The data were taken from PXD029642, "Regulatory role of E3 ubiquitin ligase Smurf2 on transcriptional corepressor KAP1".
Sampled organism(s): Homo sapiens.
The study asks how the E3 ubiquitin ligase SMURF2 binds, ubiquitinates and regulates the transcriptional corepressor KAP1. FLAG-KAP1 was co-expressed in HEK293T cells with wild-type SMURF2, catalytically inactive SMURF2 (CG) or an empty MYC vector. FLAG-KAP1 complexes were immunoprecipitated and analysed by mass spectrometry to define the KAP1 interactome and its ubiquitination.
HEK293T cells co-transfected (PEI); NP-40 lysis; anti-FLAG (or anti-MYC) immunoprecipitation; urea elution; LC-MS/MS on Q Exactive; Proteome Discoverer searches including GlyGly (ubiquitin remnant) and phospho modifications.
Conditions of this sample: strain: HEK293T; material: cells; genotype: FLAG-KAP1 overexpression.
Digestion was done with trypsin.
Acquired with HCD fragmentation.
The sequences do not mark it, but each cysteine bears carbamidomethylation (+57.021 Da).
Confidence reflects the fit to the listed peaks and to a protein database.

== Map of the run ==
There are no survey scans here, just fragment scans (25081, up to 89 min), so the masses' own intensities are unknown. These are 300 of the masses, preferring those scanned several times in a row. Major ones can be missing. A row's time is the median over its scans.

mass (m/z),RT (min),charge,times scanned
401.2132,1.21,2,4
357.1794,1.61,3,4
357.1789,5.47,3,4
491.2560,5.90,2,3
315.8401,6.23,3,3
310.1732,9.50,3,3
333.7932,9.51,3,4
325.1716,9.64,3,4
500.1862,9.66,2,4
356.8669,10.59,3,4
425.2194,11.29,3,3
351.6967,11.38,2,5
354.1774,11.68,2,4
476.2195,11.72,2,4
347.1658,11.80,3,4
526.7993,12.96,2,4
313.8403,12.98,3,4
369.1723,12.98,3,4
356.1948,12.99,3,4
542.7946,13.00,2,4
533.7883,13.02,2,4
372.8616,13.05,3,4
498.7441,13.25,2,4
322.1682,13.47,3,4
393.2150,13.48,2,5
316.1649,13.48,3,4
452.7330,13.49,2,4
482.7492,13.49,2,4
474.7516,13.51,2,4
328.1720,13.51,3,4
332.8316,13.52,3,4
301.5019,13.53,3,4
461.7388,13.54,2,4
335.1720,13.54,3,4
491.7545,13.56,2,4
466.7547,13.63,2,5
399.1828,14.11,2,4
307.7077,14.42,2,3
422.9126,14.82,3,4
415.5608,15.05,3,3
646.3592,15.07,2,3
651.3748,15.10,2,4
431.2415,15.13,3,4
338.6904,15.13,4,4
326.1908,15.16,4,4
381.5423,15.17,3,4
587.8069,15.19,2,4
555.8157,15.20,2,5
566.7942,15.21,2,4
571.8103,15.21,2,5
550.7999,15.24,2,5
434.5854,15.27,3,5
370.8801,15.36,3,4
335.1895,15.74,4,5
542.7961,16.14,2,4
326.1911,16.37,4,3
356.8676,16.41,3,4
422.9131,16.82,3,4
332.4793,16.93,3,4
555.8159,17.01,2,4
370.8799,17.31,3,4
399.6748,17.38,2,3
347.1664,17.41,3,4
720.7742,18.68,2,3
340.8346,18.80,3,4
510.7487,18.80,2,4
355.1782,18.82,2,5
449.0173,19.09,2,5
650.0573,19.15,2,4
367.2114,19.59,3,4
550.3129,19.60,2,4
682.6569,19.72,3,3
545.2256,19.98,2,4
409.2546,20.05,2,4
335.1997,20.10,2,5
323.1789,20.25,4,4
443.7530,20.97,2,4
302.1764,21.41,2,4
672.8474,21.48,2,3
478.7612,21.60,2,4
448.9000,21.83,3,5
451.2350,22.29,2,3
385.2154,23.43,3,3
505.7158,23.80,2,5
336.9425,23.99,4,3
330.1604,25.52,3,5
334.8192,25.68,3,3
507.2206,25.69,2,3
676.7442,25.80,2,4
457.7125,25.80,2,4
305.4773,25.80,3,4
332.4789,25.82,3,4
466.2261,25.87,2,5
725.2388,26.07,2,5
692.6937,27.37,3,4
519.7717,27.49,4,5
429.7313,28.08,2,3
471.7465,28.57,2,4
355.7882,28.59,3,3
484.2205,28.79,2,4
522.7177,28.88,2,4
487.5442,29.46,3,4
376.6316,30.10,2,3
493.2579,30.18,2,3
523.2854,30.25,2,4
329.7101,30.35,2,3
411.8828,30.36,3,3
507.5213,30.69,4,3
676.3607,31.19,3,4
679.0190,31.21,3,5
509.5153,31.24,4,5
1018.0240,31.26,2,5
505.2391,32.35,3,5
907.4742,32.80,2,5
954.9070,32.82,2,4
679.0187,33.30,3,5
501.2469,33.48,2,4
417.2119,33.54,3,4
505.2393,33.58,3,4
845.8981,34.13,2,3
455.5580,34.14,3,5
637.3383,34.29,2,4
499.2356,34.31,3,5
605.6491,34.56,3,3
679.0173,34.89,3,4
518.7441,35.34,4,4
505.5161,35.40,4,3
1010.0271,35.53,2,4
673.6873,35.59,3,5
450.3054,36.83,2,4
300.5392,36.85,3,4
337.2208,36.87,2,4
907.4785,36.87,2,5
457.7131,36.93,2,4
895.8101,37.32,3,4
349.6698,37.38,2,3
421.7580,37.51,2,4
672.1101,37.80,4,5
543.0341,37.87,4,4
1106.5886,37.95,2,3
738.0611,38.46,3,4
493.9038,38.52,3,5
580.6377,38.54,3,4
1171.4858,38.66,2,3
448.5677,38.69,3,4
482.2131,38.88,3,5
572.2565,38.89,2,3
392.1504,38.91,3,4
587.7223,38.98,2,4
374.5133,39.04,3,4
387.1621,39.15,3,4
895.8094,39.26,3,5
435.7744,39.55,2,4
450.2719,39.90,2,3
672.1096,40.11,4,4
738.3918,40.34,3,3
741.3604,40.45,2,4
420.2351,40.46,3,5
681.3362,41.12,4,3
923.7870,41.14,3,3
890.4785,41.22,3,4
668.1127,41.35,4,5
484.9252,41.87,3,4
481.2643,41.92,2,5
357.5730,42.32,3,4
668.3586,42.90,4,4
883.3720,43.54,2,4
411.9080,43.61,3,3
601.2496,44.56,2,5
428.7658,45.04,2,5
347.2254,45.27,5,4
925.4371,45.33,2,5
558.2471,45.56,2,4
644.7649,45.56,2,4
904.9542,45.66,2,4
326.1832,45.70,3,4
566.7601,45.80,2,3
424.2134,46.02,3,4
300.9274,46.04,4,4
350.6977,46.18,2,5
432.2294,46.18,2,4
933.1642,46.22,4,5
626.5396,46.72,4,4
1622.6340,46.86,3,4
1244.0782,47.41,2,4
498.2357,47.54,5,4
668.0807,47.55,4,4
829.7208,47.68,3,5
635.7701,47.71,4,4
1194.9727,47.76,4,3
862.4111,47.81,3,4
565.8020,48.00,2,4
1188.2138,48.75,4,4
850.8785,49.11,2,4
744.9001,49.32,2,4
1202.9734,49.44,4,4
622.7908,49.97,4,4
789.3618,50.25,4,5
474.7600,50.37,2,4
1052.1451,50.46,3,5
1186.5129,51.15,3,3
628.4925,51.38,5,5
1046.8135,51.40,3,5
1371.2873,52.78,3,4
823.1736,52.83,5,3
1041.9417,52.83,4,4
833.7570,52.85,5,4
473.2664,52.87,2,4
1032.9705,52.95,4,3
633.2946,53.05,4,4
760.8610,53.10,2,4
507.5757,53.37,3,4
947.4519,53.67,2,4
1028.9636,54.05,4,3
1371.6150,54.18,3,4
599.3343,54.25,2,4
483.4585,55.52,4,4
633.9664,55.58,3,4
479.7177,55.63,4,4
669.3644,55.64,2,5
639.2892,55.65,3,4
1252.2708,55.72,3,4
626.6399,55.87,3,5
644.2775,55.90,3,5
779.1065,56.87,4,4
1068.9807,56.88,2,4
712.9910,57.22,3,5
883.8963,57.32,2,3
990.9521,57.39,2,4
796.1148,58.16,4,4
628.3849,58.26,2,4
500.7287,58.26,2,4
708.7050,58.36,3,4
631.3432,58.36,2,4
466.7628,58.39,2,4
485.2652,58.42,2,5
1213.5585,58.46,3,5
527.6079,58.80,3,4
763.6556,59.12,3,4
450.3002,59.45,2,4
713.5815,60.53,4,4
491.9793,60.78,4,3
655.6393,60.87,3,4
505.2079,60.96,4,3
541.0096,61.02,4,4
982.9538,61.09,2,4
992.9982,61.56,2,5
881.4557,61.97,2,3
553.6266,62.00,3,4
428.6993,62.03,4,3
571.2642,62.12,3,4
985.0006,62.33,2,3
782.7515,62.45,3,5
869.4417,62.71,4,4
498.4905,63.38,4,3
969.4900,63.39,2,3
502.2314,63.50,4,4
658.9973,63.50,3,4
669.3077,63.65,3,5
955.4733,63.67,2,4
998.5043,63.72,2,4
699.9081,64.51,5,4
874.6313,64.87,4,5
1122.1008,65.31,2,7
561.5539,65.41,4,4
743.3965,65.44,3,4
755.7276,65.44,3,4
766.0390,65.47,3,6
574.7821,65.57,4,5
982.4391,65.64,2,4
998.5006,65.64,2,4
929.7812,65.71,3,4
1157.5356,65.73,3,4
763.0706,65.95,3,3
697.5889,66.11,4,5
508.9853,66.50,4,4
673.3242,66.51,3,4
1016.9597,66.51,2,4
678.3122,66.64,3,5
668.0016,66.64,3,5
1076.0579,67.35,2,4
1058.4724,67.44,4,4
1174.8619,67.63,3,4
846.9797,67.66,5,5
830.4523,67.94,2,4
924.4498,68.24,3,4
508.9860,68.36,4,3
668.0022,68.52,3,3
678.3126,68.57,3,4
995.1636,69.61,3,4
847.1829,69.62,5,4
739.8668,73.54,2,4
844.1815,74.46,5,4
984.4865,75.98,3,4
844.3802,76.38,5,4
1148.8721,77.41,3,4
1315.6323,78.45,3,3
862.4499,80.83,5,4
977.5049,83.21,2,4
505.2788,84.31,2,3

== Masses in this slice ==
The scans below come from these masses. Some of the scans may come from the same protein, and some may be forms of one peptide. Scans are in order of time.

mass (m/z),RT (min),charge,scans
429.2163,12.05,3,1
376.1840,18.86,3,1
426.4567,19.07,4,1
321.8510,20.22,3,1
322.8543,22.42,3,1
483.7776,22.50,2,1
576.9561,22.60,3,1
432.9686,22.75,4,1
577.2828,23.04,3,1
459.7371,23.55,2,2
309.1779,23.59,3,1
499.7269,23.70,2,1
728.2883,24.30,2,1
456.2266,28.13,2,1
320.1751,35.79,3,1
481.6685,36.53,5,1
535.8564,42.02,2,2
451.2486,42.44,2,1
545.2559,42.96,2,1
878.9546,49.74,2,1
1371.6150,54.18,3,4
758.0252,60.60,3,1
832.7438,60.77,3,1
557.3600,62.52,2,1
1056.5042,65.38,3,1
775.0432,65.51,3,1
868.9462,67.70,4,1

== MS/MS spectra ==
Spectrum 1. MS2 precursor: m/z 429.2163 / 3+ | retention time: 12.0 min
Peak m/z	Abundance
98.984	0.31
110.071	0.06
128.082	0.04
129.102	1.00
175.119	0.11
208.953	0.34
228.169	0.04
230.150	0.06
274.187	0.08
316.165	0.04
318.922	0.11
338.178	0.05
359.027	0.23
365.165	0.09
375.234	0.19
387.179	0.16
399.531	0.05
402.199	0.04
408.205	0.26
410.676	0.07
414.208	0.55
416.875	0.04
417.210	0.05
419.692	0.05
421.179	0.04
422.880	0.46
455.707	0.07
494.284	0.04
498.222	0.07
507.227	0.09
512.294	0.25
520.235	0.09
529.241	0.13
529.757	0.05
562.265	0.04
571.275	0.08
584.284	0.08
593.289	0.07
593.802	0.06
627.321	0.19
Annotation: none
Peptide: not identified

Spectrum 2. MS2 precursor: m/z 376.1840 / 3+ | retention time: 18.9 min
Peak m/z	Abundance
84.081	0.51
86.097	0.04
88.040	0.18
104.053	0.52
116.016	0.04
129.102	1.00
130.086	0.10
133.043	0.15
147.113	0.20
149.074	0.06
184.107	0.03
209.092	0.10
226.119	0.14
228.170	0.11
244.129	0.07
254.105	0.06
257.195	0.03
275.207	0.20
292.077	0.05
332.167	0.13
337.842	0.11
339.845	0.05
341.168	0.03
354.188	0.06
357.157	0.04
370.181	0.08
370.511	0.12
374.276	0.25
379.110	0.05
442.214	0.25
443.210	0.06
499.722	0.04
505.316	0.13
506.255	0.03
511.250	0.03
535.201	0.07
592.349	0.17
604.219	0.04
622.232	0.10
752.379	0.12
Annotation: 84.081 is immonium K-NH3; 88.040 is a1; 104.053 is immonium M; 129.102 is y1-H2O; 130.086 is y1-NH3; 133.043 is immonium C(cam); 147.113 is y1; 226.119 is b2-H2O; 228.170 is VK internal; 244.129 is b2; 257.195 is y2-H2O; 275.207 is y2; 292.077 is MC internal; 337.842 is y8^3+; 357.157 is b3-H2O; 370.181 is prec-H2O^3+; 370.511 is prec-NH3^3+; 374.276 is y3; 379.110 is MCS internal; 442.214 is y7^2+; 505.316 is y4; 535.201 is b4; 592.349 is y5; 604.219 is b5-H2O; 622.232 is b5; 752.379 is y6
Peptide: DKMCSMVKK, probability 0.99
Protein: Small ribosomal subunit protein eS1 (RPS3A, P61247)

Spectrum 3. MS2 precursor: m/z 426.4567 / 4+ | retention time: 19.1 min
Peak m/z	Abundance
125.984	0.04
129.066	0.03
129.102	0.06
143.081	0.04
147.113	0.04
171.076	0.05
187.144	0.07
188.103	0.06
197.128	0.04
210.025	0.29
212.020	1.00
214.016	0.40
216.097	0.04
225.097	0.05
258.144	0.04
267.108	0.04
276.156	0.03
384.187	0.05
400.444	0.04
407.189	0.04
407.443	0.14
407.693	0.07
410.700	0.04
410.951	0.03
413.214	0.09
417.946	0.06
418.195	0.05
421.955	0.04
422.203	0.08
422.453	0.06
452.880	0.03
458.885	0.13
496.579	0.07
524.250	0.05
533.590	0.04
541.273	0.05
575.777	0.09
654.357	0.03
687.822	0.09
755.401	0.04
Annotation: 129.102 is y1-H2O; 147.113 is y1; 188.103 is a2; 216.097 is b2; 258.144 is y2-H2O; 276.156 is y2; 384.187 is y9^3+; 413.214 is y3; 421.955 is prec-H2O^4+; 422.203 is prec-NH3^4+; 422.453 is prec-NH3^4+ isotope; 458.885 is y11^3+; 496.579 is y12^3+; 524.250 is y4-NH3; 541.273 is y4; 575.777 is y9^2+; 654.357 is y5; 687.822 is y11^2+; 755.401 is y6
Peptide: NTLSHHEETLQHEK, probability 0.99
Protein: Zinc finger protein 33A (ZNF33A, Q06730)

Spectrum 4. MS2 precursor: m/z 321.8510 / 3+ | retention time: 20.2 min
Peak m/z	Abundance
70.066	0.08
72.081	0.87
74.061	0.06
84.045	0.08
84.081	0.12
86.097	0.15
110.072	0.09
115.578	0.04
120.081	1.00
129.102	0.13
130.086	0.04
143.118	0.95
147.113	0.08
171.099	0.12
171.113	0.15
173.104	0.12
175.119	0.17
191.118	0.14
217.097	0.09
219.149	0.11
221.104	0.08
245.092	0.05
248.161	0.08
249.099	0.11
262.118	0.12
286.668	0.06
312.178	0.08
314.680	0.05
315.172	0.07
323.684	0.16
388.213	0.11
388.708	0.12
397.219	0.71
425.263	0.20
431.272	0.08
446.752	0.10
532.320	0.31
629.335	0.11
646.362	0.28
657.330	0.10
Annotation: 72.081 is immonium V; 74.061 is immonium T; 84.045 is immonium Q-NH3; 84.081 is immonium K-NH3; 120.081 is immonium F; 143.118 is a2; 171.113 is b2; 175.119 is y1; 262.118 is FN internal; 314.680 is y5-H2O^2+; 315.172 is y5-NH3^2+; 323.684 is y5^2+; 388.213 is y6-H2O^2+; 388.708 is y6-NH3^2+; 397.219 is y6^2+; 431.272 is y3; 446.752 is y7^2+; 532.320 is y4; 629.335 is y5-NH3; 646.362 is y5
Peptide: AVFNTQKR, probability 0.99
Protein: Zinc finger protein 33A (ZNF33A, Q06730)

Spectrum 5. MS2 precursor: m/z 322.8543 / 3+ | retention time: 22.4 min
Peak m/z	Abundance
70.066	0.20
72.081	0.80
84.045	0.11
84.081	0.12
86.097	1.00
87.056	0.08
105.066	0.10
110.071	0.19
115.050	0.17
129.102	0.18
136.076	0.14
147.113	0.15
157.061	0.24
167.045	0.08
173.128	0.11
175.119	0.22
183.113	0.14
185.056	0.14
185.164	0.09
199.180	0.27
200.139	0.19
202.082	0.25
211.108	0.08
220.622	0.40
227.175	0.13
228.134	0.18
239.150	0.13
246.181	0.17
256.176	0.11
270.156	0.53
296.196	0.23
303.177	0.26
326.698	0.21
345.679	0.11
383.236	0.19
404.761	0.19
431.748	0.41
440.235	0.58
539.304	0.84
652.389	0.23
Annotation: 72.081 is immonium V; 84.045 is immonium Q-NH3; 86.097 is immonium L/I; 87.056 is immonium N; 110.071 is immonium H; 175.119 is y1; 185.056 is b2-NH3; 199.180 is LI-CO internal; 200.139 is NL-CO internal; 202.082 is b2; 220.622 is y3^2+; 227.175 is LI internal; 228.134 is NL internal; 270.156 is y4^2+; 303.177 is y2; 326.698 is y5^2+; 383.236 is y6^2+; 431.748 is y7-NH3^2+; 440.235 is y3; 539.304 is y4; 652.389 is y5
Peptide: SNLIVHQR, probability 0.80 or SNLLVHQR, probability 0.20
I/L variants: identical fragment masses.
Protein: Zinc finger protein 33A (ZNF33A, Q06730) (or a close relative)

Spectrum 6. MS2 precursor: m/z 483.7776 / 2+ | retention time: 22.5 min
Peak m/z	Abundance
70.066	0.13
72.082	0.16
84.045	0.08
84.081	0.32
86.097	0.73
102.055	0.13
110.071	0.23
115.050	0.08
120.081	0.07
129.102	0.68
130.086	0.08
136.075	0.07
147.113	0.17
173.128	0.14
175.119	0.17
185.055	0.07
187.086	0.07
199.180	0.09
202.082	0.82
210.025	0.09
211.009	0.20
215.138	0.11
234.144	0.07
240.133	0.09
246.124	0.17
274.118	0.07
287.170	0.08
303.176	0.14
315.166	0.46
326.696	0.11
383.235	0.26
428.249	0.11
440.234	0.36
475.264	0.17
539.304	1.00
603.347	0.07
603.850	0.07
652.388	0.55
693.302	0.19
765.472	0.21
Annotation: 72.082 is immonium V; 84.045 is immonium Q-NH3; 86.097 is immonium L/I; 110.071 is immonium H; 175.119 is y1; 185.055 is b2-NH3; 202.082 is b2; 287.170 is a3; 303.176 is y2; 315.166 is b3; 326.696 is y5^2+; 383.235 is y6^2+; 428.249 is b4; 440.234 is y3; 475.264 is prec-NH3^2+; 539.304 is y4; 652.388 is y5; 765.472 is y6
Peptide: SNLIVHQR, probability 0.80 or SNLLVHQR, probability 0.20
I/L variants: identical fragment masses.
Protein: Zinc finger protein 33A (ZNF33A, Q06730) (or a close relative)

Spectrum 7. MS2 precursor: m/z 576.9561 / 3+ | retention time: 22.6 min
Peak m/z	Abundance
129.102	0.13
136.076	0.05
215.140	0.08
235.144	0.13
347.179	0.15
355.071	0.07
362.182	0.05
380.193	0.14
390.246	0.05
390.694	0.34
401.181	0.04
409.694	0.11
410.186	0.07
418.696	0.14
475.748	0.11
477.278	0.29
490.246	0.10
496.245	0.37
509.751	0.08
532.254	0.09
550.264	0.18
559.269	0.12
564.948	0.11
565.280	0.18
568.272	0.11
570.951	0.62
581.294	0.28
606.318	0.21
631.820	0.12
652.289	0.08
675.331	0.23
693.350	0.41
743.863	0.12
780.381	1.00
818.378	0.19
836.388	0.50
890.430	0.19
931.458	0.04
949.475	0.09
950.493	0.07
Annotation: 129.102 is y1-H2O; 215.140 is a2; 347.179 is y6^2+; 362.182 is b3-H2O; 380.193 is b3; 390.246 is y3; 390.694 is y7^2+; 409.694 is b8-H2O^2+; 410.186 is b8-NH3^2+; 418.696 is b8^2+; 475.748 is y9^2+; 477.278 is y4; 496.245 is y14^3+; 509.751 is b10-H2O^2+; 550.264 is b5-H2O; 568.272 is b5; 570.951 is prec-H2O^3+; 581.294 is y11^2+; 606.318 is y5; 631.820 is y12^2+; 675.331 is y13^2+; 693.350 is y6; 743.863 is y14^2+; 780.381 is y7; 818.378 is b8-H2O; 836.388 is b8; 931.458 is b9-H2O; 949.475 is b9; 950.493 is y9
Peptide: ELHSTPNGLSSESSRK, probability 0.99
Protein: BTB/POZ domain-containing protein KCTD17 (KCTD17, Q8N5Z5)

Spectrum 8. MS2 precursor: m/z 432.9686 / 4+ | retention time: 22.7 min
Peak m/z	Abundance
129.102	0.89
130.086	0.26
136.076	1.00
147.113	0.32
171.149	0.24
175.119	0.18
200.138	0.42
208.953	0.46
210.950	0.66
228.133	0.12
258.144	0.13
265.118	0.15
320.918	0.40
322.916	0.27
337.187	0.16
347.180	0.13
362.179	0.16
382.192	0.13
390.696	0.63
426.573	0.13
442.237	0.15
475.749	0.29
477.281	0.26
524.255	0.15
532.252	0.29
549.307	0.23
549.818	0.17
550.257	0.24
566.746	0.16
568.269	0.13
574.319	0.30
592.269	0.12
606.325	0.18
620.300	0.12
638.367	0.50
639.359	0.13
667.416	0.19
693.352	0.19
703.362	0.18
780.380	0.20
The same neutral mass as scan 7, at another charge and at about the same time. Recurring here: scan 7's b5, y4, y5, y6, y6^2+, y7, y7^2+ and y9^2+.
Annotation: 129.102 is y1-H2O; 130.086 is y1-NH3; 147.113 is y1; 258.144 is GLS internal; 347.180 is y6^2+; 362.179 is b3-H2O; 390.696 is y7^2+; 475.749 is y9^2+; 477.281 is y4; 524.255 is y10-NH3^2+; 550.257 is b5-H2O; 568.269 is b5; 606.325 is y5; 693.352 is y6; 780.380 is y7
Peptide: ELHSTPNGLSSESSRK, probability 0.90
Protein: BTB/POZ domain-containing protein KCTD17 (KCTD17, Q8N5Z5)

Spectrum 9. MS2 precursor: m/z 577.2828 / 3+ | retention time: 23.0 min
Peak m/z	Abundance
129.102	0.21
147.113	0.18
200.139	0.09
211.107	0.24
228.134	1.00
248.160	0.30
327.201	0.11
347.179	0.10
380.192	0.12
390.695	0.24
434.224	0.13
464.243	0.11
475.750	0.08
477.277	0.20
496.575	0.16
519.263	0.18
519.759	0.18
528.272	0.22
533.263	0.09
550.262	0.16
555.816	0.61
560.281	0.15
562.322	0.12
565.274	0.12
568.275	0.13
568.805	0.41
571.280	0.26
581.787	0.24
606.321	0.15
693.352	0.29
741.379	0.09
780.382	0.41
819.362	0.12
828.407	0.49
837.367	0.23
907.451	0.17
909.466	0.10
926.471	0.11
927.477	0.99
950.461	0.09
Compared with scan 7, the neutral mass is about 0.98 Da heavier. The peaks in common include that scan's b5, y4, y5, y6, y6^2+, y7, y7^2+ and y9^2+. Shifted by that mass, divided by the ion's charge: scan 7's b8 to 837.367, b9 to 950.461, y11^2+ to 581.787, y14^3+ to 496.575.
Annotation: 129.102 is y1-H2O; 147.113 is y1; 347.179 is y6^2+; 380.192 is b3; 390.695 is y7^2+; 475.750 is y9^2+; 477.277 is y4; 496.575 is y14^3+; 533.263 is y10^2+; 550.262 is b5-H2O; 568.275 is b5; 571.280 is prec-H2O^3+; 581.787 is y11^2+; 606.321 is y5; 693.352 is y6; 780.382 is y7; 819.362 is b8-H2O; 837.367 is b8; 950.461 is b9
Peptide: ELHSTPN[Deamidated]GLSSESSRK, probability 0.98
Protein: BTB/POZ domain-containing protein KCTD17 (KCTD17, Q8N5Z5)

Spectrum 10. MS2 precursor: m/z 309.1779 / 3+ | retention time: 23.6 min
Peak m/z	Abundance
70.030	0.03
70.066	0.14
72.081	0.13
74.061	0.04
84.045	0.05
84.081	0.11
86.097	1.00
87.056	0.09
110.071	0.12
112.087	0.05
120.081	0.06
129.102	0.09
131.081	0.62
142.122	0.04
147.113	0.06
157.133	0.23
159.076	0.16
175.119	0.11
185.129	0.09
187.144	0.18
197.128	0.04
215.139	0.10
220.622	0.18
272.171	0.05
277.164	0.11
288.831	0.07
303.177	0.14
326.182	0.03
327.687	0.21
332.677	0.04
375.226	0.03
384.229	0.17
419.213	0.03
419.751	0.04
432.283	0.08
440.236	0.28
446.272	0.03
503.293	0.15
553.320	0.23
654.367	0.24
Annotation: 74.061 is immonium T; 84.045 is immonium Q-NH3; 86.097 is immonium L/I; 110.071 is immonium H; 112.087 is immonium R-NH3; 131.081 is a2; 157.133 is AL-CO internal; 159.076 is b2; 175.119 is y1; 185.129 is AL internal; 187.144 is LT-CO internal; 197.128 is LT-H2O internal; 215.139 is LT internal; 220.622 is y3^2+; 277.164 is y4^2+; 303.177 is y2; 327.687 is y5^2+; 375.226 is y6-H2O^2+; 384.229 is y6^2+; 419.751 is y7^2+; 440.236 is y3; 553.320 is y4; 654.367 is y5
Peptide: SALTLHQR, probability 0.99
Protein: Zinc finger protein 33A (ZNF33A, Q06730) (or a close relative)

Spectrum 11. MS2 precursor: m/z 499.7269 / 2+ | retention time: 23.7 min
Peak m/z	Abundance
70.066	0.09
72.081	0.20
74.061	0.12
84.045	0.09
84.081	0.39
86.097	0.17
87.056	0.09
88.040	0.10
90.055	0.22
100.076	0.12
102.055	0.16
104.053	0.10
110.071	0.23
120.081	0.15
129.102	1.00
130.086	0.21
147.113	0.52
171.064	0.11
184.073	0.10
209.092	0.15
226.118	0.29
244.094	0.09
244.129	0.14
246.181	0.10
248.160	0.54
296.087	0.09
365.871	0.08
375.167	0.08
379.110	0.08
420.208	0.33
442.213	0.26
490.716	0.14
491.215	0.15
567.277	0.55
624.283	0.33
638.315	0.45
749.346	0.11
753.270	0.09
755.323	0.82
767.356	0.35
Compared with scan 2, this peptide measures about 128.09 Da lighter. Shared peaks include that scan's b2 and y1. Moved by the same mass: scan 2's y3 to 246.181 (y2 here), y6 to 624.283 (y5 here).
Annotation: 72.081 is immonium V; 84.081 is immonium K-NH3; 88.040 is a1; 104.053 is immonium M; 129.102 is y1-H2O; 130.086 is y1-NH3; 147.113 is y1; 226.118 is b2-H2O; 244.129 is b2; 246.181 is y2; 375.167 is b3; 379.110 is MCS internal; 442.213 is y7^2+; 490.716 is prec-H2O^2+; 491.215 is prec-NH3^2+; 624.283 is y5; 753.270 is b6; 755.323 is y6
Peptide: DKMCSMVK, probability 0.99
Protein: Small ribosomal subunit protein eS1 (RPS3A, P61247)

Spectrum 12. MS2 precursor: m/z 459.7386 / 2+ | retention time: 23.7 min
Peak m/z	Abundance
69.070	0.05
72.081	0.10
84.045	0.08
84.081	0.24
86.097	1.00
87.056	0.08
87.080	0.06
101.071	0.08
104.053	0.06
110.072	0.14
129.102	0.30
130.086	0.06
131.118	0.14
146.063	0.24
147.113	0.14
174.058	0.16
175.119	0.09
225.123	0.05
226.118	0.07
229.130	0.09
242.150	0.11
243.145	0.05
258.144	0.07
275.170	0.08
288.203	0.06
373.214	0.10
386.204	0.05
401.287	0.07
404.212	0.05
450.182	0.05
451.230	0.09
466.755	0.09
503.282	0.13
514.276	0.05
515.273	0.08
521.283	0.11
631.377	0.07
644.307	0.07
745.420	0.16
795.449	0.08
Annotation: 72.081 is immonium V; 84.045 is immonium E-H2O; 84.081 is immonium K-NH3; 87.056 is immonium N; 101.071 is immonium Q; 104.053 is immonium M; 129.102 is y1-H2O; 130.086 is y1-NH3; 146.063 is a1; 147.113 is y1; 174.058 is b1; 258.144 is y2-NH3; 275.170 is y2; 373.214 is y6^2+; 386.204 is y3-H2O; 404.212 is y3; 451.230 is prec-NH3^2+; 503.282 is y4; 631.377 is y5; 644.307 is b5; 745.420 is y6
Peptide: [Acetyl]-MNKVEQK, probability 0.99
Protein: Zinc finger protein 33A (ZNF33A, Q06730)

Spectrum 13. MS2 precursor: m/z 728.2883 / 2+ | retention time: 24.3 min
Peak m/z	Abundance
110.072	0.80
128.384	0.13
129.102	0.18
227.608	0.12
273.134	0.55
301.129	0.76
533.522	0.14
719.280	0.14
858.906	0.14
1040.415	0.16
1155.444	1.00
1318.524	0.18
Annotation: 110.072 is immonium H; 273.134 is a2; 301.129 is b2; 719.280 is prec-H2O^2+; 1040.415 is y9; 1155.444 is y10; 1318.524 is y11
Peptide: HYDCGESGNNFR, probability 0.90
Protein: Zinc finger protein 33A (ZNF33A, Q06730) (or a close relative)

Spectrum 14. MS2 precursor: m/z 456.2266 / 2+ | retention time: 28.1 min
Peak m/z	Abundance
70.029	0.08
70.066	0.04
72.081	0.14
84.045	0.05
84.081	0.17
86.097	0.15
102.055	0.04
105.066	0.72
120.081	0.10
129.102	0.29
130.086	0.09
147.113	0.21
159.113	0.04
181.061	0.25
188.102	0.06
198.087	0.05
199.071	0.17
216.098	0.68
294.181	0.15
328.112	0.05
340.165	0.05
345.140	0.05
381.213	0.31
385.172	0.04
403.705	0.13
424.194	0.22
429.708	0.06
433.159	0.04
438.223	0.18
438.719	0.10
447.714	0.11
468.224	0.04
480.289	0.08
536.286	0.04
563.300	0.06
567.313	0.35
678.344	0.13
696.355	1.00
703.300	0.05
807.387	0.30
Annotation: 72.081 is immonium V; 84.045 is immonium E-H2O; 84.081 is immonium K-NH3; 102.055 is immonium E; 120.081 is immonium F; 129.102 is y1-H2O; 130.086 is y1-NH3; 147.113 is y1; 188.102 is a2; 198.087 is b2-H2O; 199.071 is b2-NH3; 216.098 is b2; 294.181 is y2; 328.112 is b3-NH3; 340.165 is y6-NH3^2+; 345.140 is b3; 381.213 is y3; 403.705 is y7-H2O^2+; 447.714 is prec-NH3^2+; 567.313 is y5; 678.344 is y6-H2O; 696.355 is y6; 807.387 is y7-NH3
Peptide: SQESVSFK, probability 0.99
Protein: Zinc finger protein 33A (ZNF33A, Q06730)

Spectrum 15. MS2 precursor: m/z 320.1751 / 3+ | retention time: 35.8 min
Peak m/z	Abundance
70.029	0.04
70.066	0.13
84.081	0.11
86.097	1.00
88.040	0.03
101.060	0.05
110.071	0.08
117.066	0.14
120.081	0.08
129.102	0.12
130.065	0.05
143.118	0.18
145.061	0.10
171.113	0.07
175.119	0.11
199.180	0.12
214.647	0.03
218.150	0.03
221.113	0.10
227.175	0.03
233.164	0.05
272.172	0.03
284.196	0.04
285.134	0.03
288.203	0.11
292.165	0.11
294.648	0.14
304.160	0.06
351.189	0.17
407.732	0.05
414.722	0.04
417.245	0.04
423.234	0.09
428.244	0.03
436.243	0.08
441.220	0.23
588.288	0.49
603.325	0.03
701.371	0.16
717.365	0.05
Annotation: 86.097 is immonium L/I; 110.071 is immonium H; 117.066 is a2; 120.081 is immonium F; 143.118 is GL-CO internal; 145.061 is b2; 171.113 is GL internal; 175.119 is y1; 199.180 is LI-CO internal; 221.113 is y3^2+; 227.175 is LI internal; 284.196 is GLI internal; 285.134 is FH internal; 294.648 is y4^2+; 304.160 is y2; 351.189 is y5^2+; 407.732 is y6^2+; 436.243 is y7^2+; 441.220 is y3; 588.288 is y4; 701.371 is y5
Peptide: SGLIFHER, probability 0.99
Protein: Zinc finger protein 33A (ZNF33A, Q06730)

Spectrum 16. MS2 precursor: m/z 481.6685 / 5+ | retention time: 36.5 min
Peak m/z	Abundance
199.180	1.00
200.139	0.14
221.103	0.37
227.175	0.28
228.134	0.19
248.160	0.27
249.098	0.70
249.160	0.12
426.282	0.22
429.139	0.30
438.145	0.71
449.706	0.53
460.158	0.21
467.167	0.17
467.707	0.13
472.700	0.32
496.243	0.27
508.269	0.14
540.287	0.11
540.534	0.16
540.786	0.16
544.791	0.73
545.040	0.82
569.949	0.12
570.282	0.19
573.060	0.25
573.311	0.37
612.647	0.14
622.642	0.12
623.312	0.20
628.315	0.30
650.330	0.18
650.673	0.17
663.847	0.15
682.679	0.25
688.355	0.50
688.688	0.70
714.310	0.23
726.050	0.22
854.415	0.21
Annotation: 199.180 is a2; 227.175 is b2; 569.949 is y14^3+; 570.282 is y14^3+ isotope; 612.647 is y15^3+; 663.847 is y11^2+; 688.355 is y17^3+; 688.688 is y17^3+ isotope; 726.050 is y18^3+; 854.415 is y14^2+
Peptide: LLLNIKHDETHTQEKNEVLK at M+2, probability 0.60
Protein: Zinc finger protein 33A (ZNF33A, Q06730), if the peptide is right

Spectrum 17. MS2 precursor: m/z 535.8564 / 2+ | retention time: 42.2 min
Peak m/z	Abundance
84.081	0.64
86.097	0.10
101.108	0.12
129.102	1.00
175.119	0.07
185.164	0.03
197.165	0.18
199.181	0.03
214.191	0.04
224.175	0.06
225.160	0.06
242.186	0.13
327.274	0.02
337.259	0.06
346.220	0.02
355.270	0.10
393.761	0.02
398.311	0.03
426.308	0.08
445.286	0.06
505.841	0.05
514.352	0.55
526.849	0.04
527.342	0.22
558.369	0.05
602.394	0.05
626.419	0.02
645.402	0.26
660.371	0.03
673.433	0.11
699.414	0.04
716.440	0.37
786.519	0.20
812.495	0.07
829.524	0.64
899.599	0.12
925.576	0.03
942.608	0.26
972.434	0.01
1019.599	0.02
Annotation: 84.081 is immonium K-NH3; 86.097 is immonium L/I; 101.108 is a1; 175.119 is y1; 214.191 is a2; 224.175 is b2-H2O; 225.160 is b2-NH3; 242.186 is b2; 327.274 is a3; 337.259 is b3-H2O; 355.270 is b3; 526.849 is prec-H2O^2+; 527.342 is prec-NH3^2+; 699.414 is y6-NH3; 716.440 is y6; 812.495 is y7-NH3; 829.524 is y7; 925.576 is y8-NH3; 942.608 is y8
Peptide: KLLVNKSIR, probability 0.85
Protein: Isoform PDE4B3 of 3',5'-cyclic-AMP phosphodiesterase 4B (PDE4B, Q07343-3)

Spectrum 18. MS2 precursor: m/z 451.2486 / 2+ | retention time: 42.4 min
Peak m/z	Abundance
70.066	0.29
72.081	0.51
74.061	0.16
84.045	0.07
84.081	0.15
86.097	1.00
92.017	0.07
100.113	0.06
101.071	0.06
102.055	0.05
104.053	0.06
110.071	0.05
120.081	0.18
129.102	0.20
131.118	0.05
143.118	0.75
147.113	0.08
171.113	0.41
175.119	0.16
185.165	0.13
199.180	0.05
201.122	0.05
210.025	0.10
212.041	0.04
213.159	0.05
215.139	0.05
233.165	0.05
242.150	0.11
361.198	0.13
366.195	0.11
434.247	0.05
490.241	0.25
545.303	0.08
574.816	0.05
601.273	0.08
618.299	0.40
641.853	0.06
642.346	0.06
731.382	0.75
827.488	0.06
Annotation: 72.081 is immonium V; 84.045 is immonium E-H2O; 86.097 is immonium L/I; 101.071 is immonium Q; 102.055 is immonium E; 143.118 is a2; 171.113 is b2; 175.119 is y1; 185.165 is VL-CO internal; 213.159 is VL internal; 242.150 is LQ internal; 361.198 is y2; 366.195 is y5^2+; 490.241 is y3; 601.273 is y4-NH3; 618.299 is y4; 731.382 is y5
Peptide: AVLQEWR, probability 0.99
Protein: Isoform 2 of Zinc finger protein 778 (ZNF778, Q96MU6-2)

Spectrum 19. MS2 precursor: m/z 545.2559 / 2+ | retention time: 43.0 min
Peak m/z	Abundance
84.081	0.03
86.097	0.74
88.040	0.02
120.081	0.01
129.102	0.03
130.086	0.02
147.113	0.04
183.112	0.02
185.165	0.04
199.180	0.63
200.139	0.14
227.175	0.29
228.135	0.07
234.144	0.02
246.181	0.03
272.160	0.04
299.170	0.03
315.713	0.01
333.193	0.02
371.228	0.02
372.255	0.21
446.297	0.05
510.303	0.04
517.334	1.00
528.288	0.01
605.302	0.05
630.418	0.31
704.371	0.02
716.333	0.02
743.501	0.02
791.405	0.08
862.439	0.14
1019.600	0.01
Annotation: none
Peptide: unknown

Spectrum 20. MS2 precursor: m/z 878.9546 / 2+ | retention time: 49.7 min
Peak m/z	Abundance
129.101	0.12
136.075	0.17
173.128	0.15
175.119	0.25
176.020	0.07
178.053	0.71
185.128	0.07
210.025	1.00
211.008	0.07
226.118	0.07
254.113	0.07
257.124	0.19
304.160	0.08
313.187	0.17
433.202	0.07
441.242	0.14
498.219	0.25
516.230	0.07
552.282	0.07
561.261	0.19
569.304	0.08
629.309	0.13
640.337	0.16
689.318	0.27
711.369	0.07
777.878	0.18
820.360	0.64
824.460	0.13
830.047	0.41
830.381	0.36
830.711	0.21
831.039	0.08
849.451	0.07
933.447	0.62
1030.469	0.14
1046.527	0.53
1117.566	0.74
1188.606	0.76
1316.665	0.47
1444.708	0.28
Annotation: 175.119 is y1; 185.128 is b2; 257.124 is QQ internal; 304.160 is y2; 313.187 is b3; 433.202 is y3; 441.242 is b4; 552.282 is b5-NH3; 561.261 is y4; 569.304 is b5; 640.337 is b6; 689.318 is y5; 711.369 is b7; 777.878 is y13-H2O^2+; 820.360 is y6; 824.460 is b8; 933.447 is y7; 1046.527 is y8; 1117.566 is y9; 1188.606 is y10; 1316.665 is y11; 1444.708 is y12
Peptide: LAQQQAALLMQQEER, probability 0.99
Protein: Splicing factor 3B subunit 2 (SF3B2, Q13435)

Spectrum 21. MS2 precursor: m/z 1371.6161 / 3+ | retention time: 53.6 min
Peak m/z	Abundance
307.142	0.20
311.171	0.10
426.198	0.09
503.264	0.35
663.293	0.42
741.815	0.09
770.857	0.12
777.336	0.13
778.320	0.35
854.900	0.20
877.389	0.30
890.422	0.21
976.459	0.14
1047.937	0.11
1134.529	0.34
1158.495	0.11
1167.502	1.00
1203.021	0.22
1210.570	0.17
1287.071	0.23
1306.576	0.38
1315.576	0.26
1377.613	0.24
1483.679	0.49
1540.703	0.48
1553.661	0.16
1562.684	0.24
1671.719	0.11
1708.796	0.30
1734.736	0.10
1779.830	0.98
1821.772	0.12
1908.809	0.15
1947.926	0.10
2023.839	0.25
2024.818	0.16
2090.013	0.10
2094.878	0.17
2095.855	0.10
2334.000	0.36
Annotation: none
Peptide: not identified

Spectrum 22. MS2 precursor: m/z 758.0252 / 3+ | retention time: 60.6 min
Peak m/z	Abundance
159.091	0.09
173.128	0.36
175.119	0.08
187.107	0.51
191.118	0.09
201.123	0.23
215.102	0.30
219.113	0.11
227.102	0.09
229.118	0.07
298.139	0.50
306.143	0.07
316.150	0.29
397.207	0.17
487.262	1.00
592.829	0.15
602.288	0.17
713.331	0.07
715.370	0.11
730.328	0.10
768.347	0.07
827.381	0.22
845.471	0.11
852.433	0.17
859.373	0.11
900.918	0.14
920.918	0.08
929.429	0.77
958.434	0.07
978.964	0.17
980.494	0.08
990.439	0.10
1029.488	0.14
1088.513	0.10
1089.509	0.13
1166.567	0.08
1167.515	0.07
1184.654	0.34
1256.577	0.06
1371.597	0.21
Annotation: 159.091 is immonium W; 173.128 is VT-CO internal; 175.119 is y1; 187.107 is a2; 201.123 is VT internal; 215.102 is b2; 229.118 is LD internal; 298.139 is b3-H2O; 306.143 is GFT internal; 316.150 is b3; 397.207 is b4-H2O; 487.262 is y4; 602.288 is y5; 715.370 is y6; 768.347 is y12-NH3^2+; 827.381 is y13^2+; 852.433 is y7; 900.918 is y14^2+; 920.918 is y15-NH3^2+; 929.429 is y15^2+; 978.964 is y16^2+; 980.494 is y8; 1029.488 is y17^2+; 1166.567 is y9
Peptide: DVTVGFTQEEWQHLDPSQR, probability 0.99
Protein: Zinc finger protein 33A (ZNF33A, Q06730) (or a close relative)

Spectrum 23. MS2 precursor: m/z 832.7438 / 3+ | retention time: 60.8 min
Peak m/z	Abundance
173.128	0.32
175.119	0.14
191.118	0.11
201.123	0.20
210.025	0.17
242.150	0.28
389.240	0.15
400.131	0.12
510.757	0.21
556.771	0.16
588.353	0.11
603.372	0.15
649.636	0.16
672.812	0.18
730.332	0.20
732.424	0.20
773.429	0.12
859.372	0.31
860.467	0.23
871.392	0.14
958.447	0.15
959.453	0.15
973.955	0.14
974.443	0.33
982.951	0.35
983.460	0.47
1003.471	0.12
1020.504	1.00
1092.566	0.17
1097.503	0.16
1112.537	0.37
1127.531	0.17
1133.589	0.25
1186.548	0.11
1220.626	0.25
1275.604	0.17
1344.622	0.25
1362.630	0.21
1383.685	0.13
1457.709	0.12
Annotation: 173.128 is SI-CO internal; 201.123 is SI internal; 242.150 is b2; 389.240 is y3; 510.757 is y8^2+; 556.771 is b9^2+; 603.372 is y5; 672.812 is b11-H2O^2+; 860.467 is y7; 1003.471 is y8-NH3; 1020.504 is y8; 1112.537 is b9; 1127.531 is y18^2+; 1133.589 is y9; 1220.626 is y10; 1275.604 is b10; 1344.622 is b11-H2O; 1362.630 is b11; 1383.685 is y11; 1457.709 is b12-H2O
Peptide: IQTLEHNFEYSICQETLLEK at M+1, probability 0.90
Protein: Zinc finger protein 33A (ZNF33A, Q06730)

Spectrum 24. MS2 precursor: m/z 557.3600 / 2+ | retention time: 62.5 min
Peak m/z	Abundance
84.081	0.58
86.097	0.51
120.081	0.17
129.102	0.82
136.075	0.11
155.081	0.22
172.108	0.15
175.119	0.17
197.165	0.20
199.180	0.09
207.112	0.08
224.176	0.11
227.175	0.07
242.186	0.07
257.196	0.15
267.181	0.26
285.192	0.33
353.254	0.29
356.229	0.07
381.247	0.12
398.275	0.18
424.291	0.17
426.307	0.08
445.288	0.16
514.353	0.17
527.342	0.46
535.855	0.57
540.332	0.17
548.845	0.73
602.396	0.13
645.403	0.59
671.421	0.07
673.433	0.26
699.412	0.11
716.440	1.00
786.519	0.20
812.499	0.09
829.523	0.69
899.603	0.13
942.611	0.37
Against scan 17, the neutral mass is about 43.01 Da heavier. Recurring here: scan 17's y1, y6, y7 and y8. Shifted by that mass: scan 17's b2 to 285.192, b3 to 398.275.
Annotation: 84.081 is immonium K-NH3; 86.097 is immonium L/I; 172.108 is b1; 175.119 is y1; 199.180 is LL-CO internal; 227.175 is LL internal; 257.196 is a2; 267.181 is b2-H2O; 285.192 is b2; 381.247 is b3-NH3; 398.275 is b3; 548.845 is prec-NH3^2+; 699.412 is y6-NH3; 716.440 is y6; 812.499 is y7-NH3; 829.523 is y7; 942.611 is y8
Peptide: [Carbamyl]-KLLVNKSIR, probability 0.80 or K[Carbamyl]LLVNKSIR, probability 0.10
Positional isomers that this scan does not fully resolve.
Protein: Isoform PDE4B3 of 3',5'-cyclic-AMP phosphodiesterase 4B (PDE4B, Q07343-3)

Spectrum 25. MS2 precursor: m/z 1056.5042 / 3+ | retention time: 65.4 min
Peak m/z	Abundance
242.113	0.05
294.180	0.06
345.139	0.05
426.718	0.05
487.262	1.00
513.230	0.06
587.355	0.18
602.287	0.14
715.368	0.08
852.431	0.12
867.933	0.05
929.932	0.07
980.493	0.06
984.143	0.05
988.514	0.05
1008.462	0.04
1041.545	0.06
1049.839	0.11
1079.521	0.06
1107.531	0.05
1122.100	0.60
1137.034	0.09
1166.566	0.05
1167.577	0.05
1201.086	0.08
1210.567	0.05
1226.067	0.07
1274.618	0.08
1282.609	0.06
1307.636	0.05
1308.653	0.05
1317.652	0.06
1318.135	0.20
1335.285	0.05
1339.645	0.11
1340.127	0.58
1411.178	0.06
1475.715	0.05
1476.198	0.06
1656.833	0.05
Annotation: 345.139 is b3; 426.718 is y7^2+; 487.262 is y4; 513.230 is b5-H2O; 602.287 is y5; 715.368 is y6; 852.431 is y7; 929.932 is y15^2+; 980.493 is y8; 1008.462 is b9; 1049.839 is prec-H2O^3+; 1079.521 is y18^2+; 1107.531 is b10; 1137.034 is y19^2+; 1166.566 is y9; 1167.577 is y9 isotope; 1201.086 is y20^2+; 1226.067 is b21^2+; 1274.618 is y21^2+; 1282.609 is b22^2+; 1307.636 is b12; 1318.135 is y22^2+; 1340.127 is b23^2+; 1411.178 is y24^2+; 1475.715 is y25^2+
Peptide: SQESVSFKDVTVGFTQ[Deamidated]EEWQHLDPSQR at M+2, probability 0.90
Protein: Zinc finger protein 33A (ZNF33A, Q06730)

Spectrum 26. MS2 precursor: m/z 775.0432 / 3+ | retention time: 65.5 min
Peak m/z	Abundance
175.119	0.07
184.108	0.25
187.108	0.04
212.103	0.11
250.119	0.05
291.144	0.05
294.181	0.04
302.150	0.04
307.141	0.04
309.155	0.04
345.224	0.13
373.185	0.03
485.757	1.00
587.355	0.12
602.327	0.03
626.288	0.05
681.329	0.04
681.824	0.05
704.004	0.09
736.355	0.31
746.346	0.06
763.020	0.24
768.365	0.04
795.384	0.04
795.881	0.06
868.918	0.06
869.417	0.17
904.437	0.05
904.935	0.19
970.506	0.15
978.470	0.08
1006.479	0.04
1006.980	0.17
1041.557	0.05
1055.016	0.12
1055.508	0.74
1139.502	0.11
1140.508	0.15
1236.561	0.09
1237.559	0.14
Annotation: none
Peptide: unassigned

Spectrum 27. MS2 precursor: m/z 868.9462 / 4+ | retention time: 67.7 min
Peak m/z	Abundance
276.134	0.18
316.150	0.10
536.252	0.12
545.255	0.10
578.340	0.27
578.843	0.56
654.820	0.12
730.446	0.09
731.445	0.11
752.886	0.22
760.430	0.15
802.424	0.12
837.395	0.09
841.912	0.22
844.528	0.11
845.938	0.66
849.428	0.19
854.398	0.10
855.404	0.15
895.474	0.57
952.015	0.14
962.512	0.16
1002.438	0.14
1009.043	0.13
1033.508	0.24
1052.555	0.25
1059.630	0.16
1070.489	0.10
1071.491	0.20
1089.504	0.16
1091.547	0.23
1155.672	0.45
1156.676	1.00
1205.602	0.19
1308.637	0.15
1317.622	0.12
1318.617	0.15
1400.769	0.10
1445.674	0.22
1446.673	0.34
Annotation: 752.886 is y12^2+; 760.430 is y6; 802.424 is y13^2+; 841.912 is b14^2+; 845.938 is y14^2+; 849.428 is b7; 895.474 is y15^2+; 952.015 is y16^2+; 962.512 is b8; 1009.043 is y17^2+; 1052.555 is y18^2+; 1091.547 is b9; 1205.602 is b10
Peptide: ALYRDVMLENYSNLVSVGYCVHKPEVIFR at M+1, probability 0.90
Protein: Zinc finger protein 33A (ZNF33A, Q06730)

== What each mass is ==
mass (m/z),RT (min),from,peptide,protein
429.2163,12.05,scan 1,unknown,-
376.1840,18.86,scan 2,DKMCSMVKK,RPS3A
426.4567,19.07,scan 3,NTLSHHEETLQHEK,ZNF33A
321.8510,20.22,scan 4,AVFNTQKR,ZNF33A
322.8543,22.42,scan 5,SNLIVHQR (I or L uncertain),ZNF33A (or a close relative)
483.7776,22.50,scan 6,SNLIVHQR (I or L uncertain),ZNF33A (or a close relative)
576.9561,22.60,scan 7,ELHSTPNGLSSESSRK,KCTD17
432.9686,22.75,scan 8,ELHSTPNGLSSESSRK,KCTD17
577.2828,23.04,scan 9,ELHSTPN[Deamidated]GLSSESSRK,KCTD17
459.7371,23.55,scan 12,[Acetyl]-MNKVEQK,ZNF33A
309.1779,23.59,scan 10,SALTLHQR,ZNF33A (or a close relative)
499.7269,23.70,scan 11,DKMCSMVK,RPS3A
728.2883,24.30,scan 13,HYDCGESGNNFR,ZNF33A (or a close relative)
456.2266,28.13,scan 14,SQESVSFK,ZNF33A
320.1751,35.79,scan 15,SGLIFHER,ZNF33A
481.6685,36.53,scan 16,LLLNIKHDETHTQEKNEVLK at M+2 (uncertain),"ZNF33A, if the peptide is right"
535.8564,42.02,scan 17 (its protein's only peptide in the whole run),KLLVNKSIR,PDE4B (rests on one peptide)
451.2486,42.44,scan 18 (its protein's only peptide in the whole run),AVLQEWR,ZNF778 (rests on one peptide)
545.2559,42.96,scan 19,unknown,-
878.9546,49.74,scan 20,LAQQQAALLMQQEER,SF3B2
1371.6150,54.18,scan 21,unknown,-
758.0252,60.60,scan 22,DVTVGFTQEEWQHLDPSQR,ZNF33A (or a close relative)
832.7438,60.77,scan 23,IQTLEHNFEYSICQETLLEK at M+1,ZNF33A
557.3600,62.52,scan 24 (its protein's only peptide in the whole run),[Carbamyl]-KLLVNKSIR (site uncertain),PDE4B (rests on one peptide)
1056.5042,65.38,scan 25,SQESVSFKDVTVGFTQ[Deamidated]EEWQHLDPSQR at M+2,ZNF33A
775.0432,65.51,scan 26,unknown,-
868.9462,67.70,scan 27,ALYRDVMLENYSNLVSVGYCVHKPEVIFR at M+1,ZNF33A

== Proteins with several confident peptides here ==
- Scans 2 and 11: 2 peptides of Small ribosomal subunit protein eS1 (RPS3A, P61247). These scans cover residues 108-116 of its 264 residues.
- Scans 3, 4, 5, 6, 10, 12, 13, 14, 15, 22, 23, 25 and 27: 12 peptides of Zinc finger protein 33A (ZNF33A, Q06730). These scans cover residues 1-63, 197-238, 299-310, 397-404, 677-684 and 761-768 of its 810 residues. 4 of the peptides could also come from a close relative. Scan 16 may belong here too.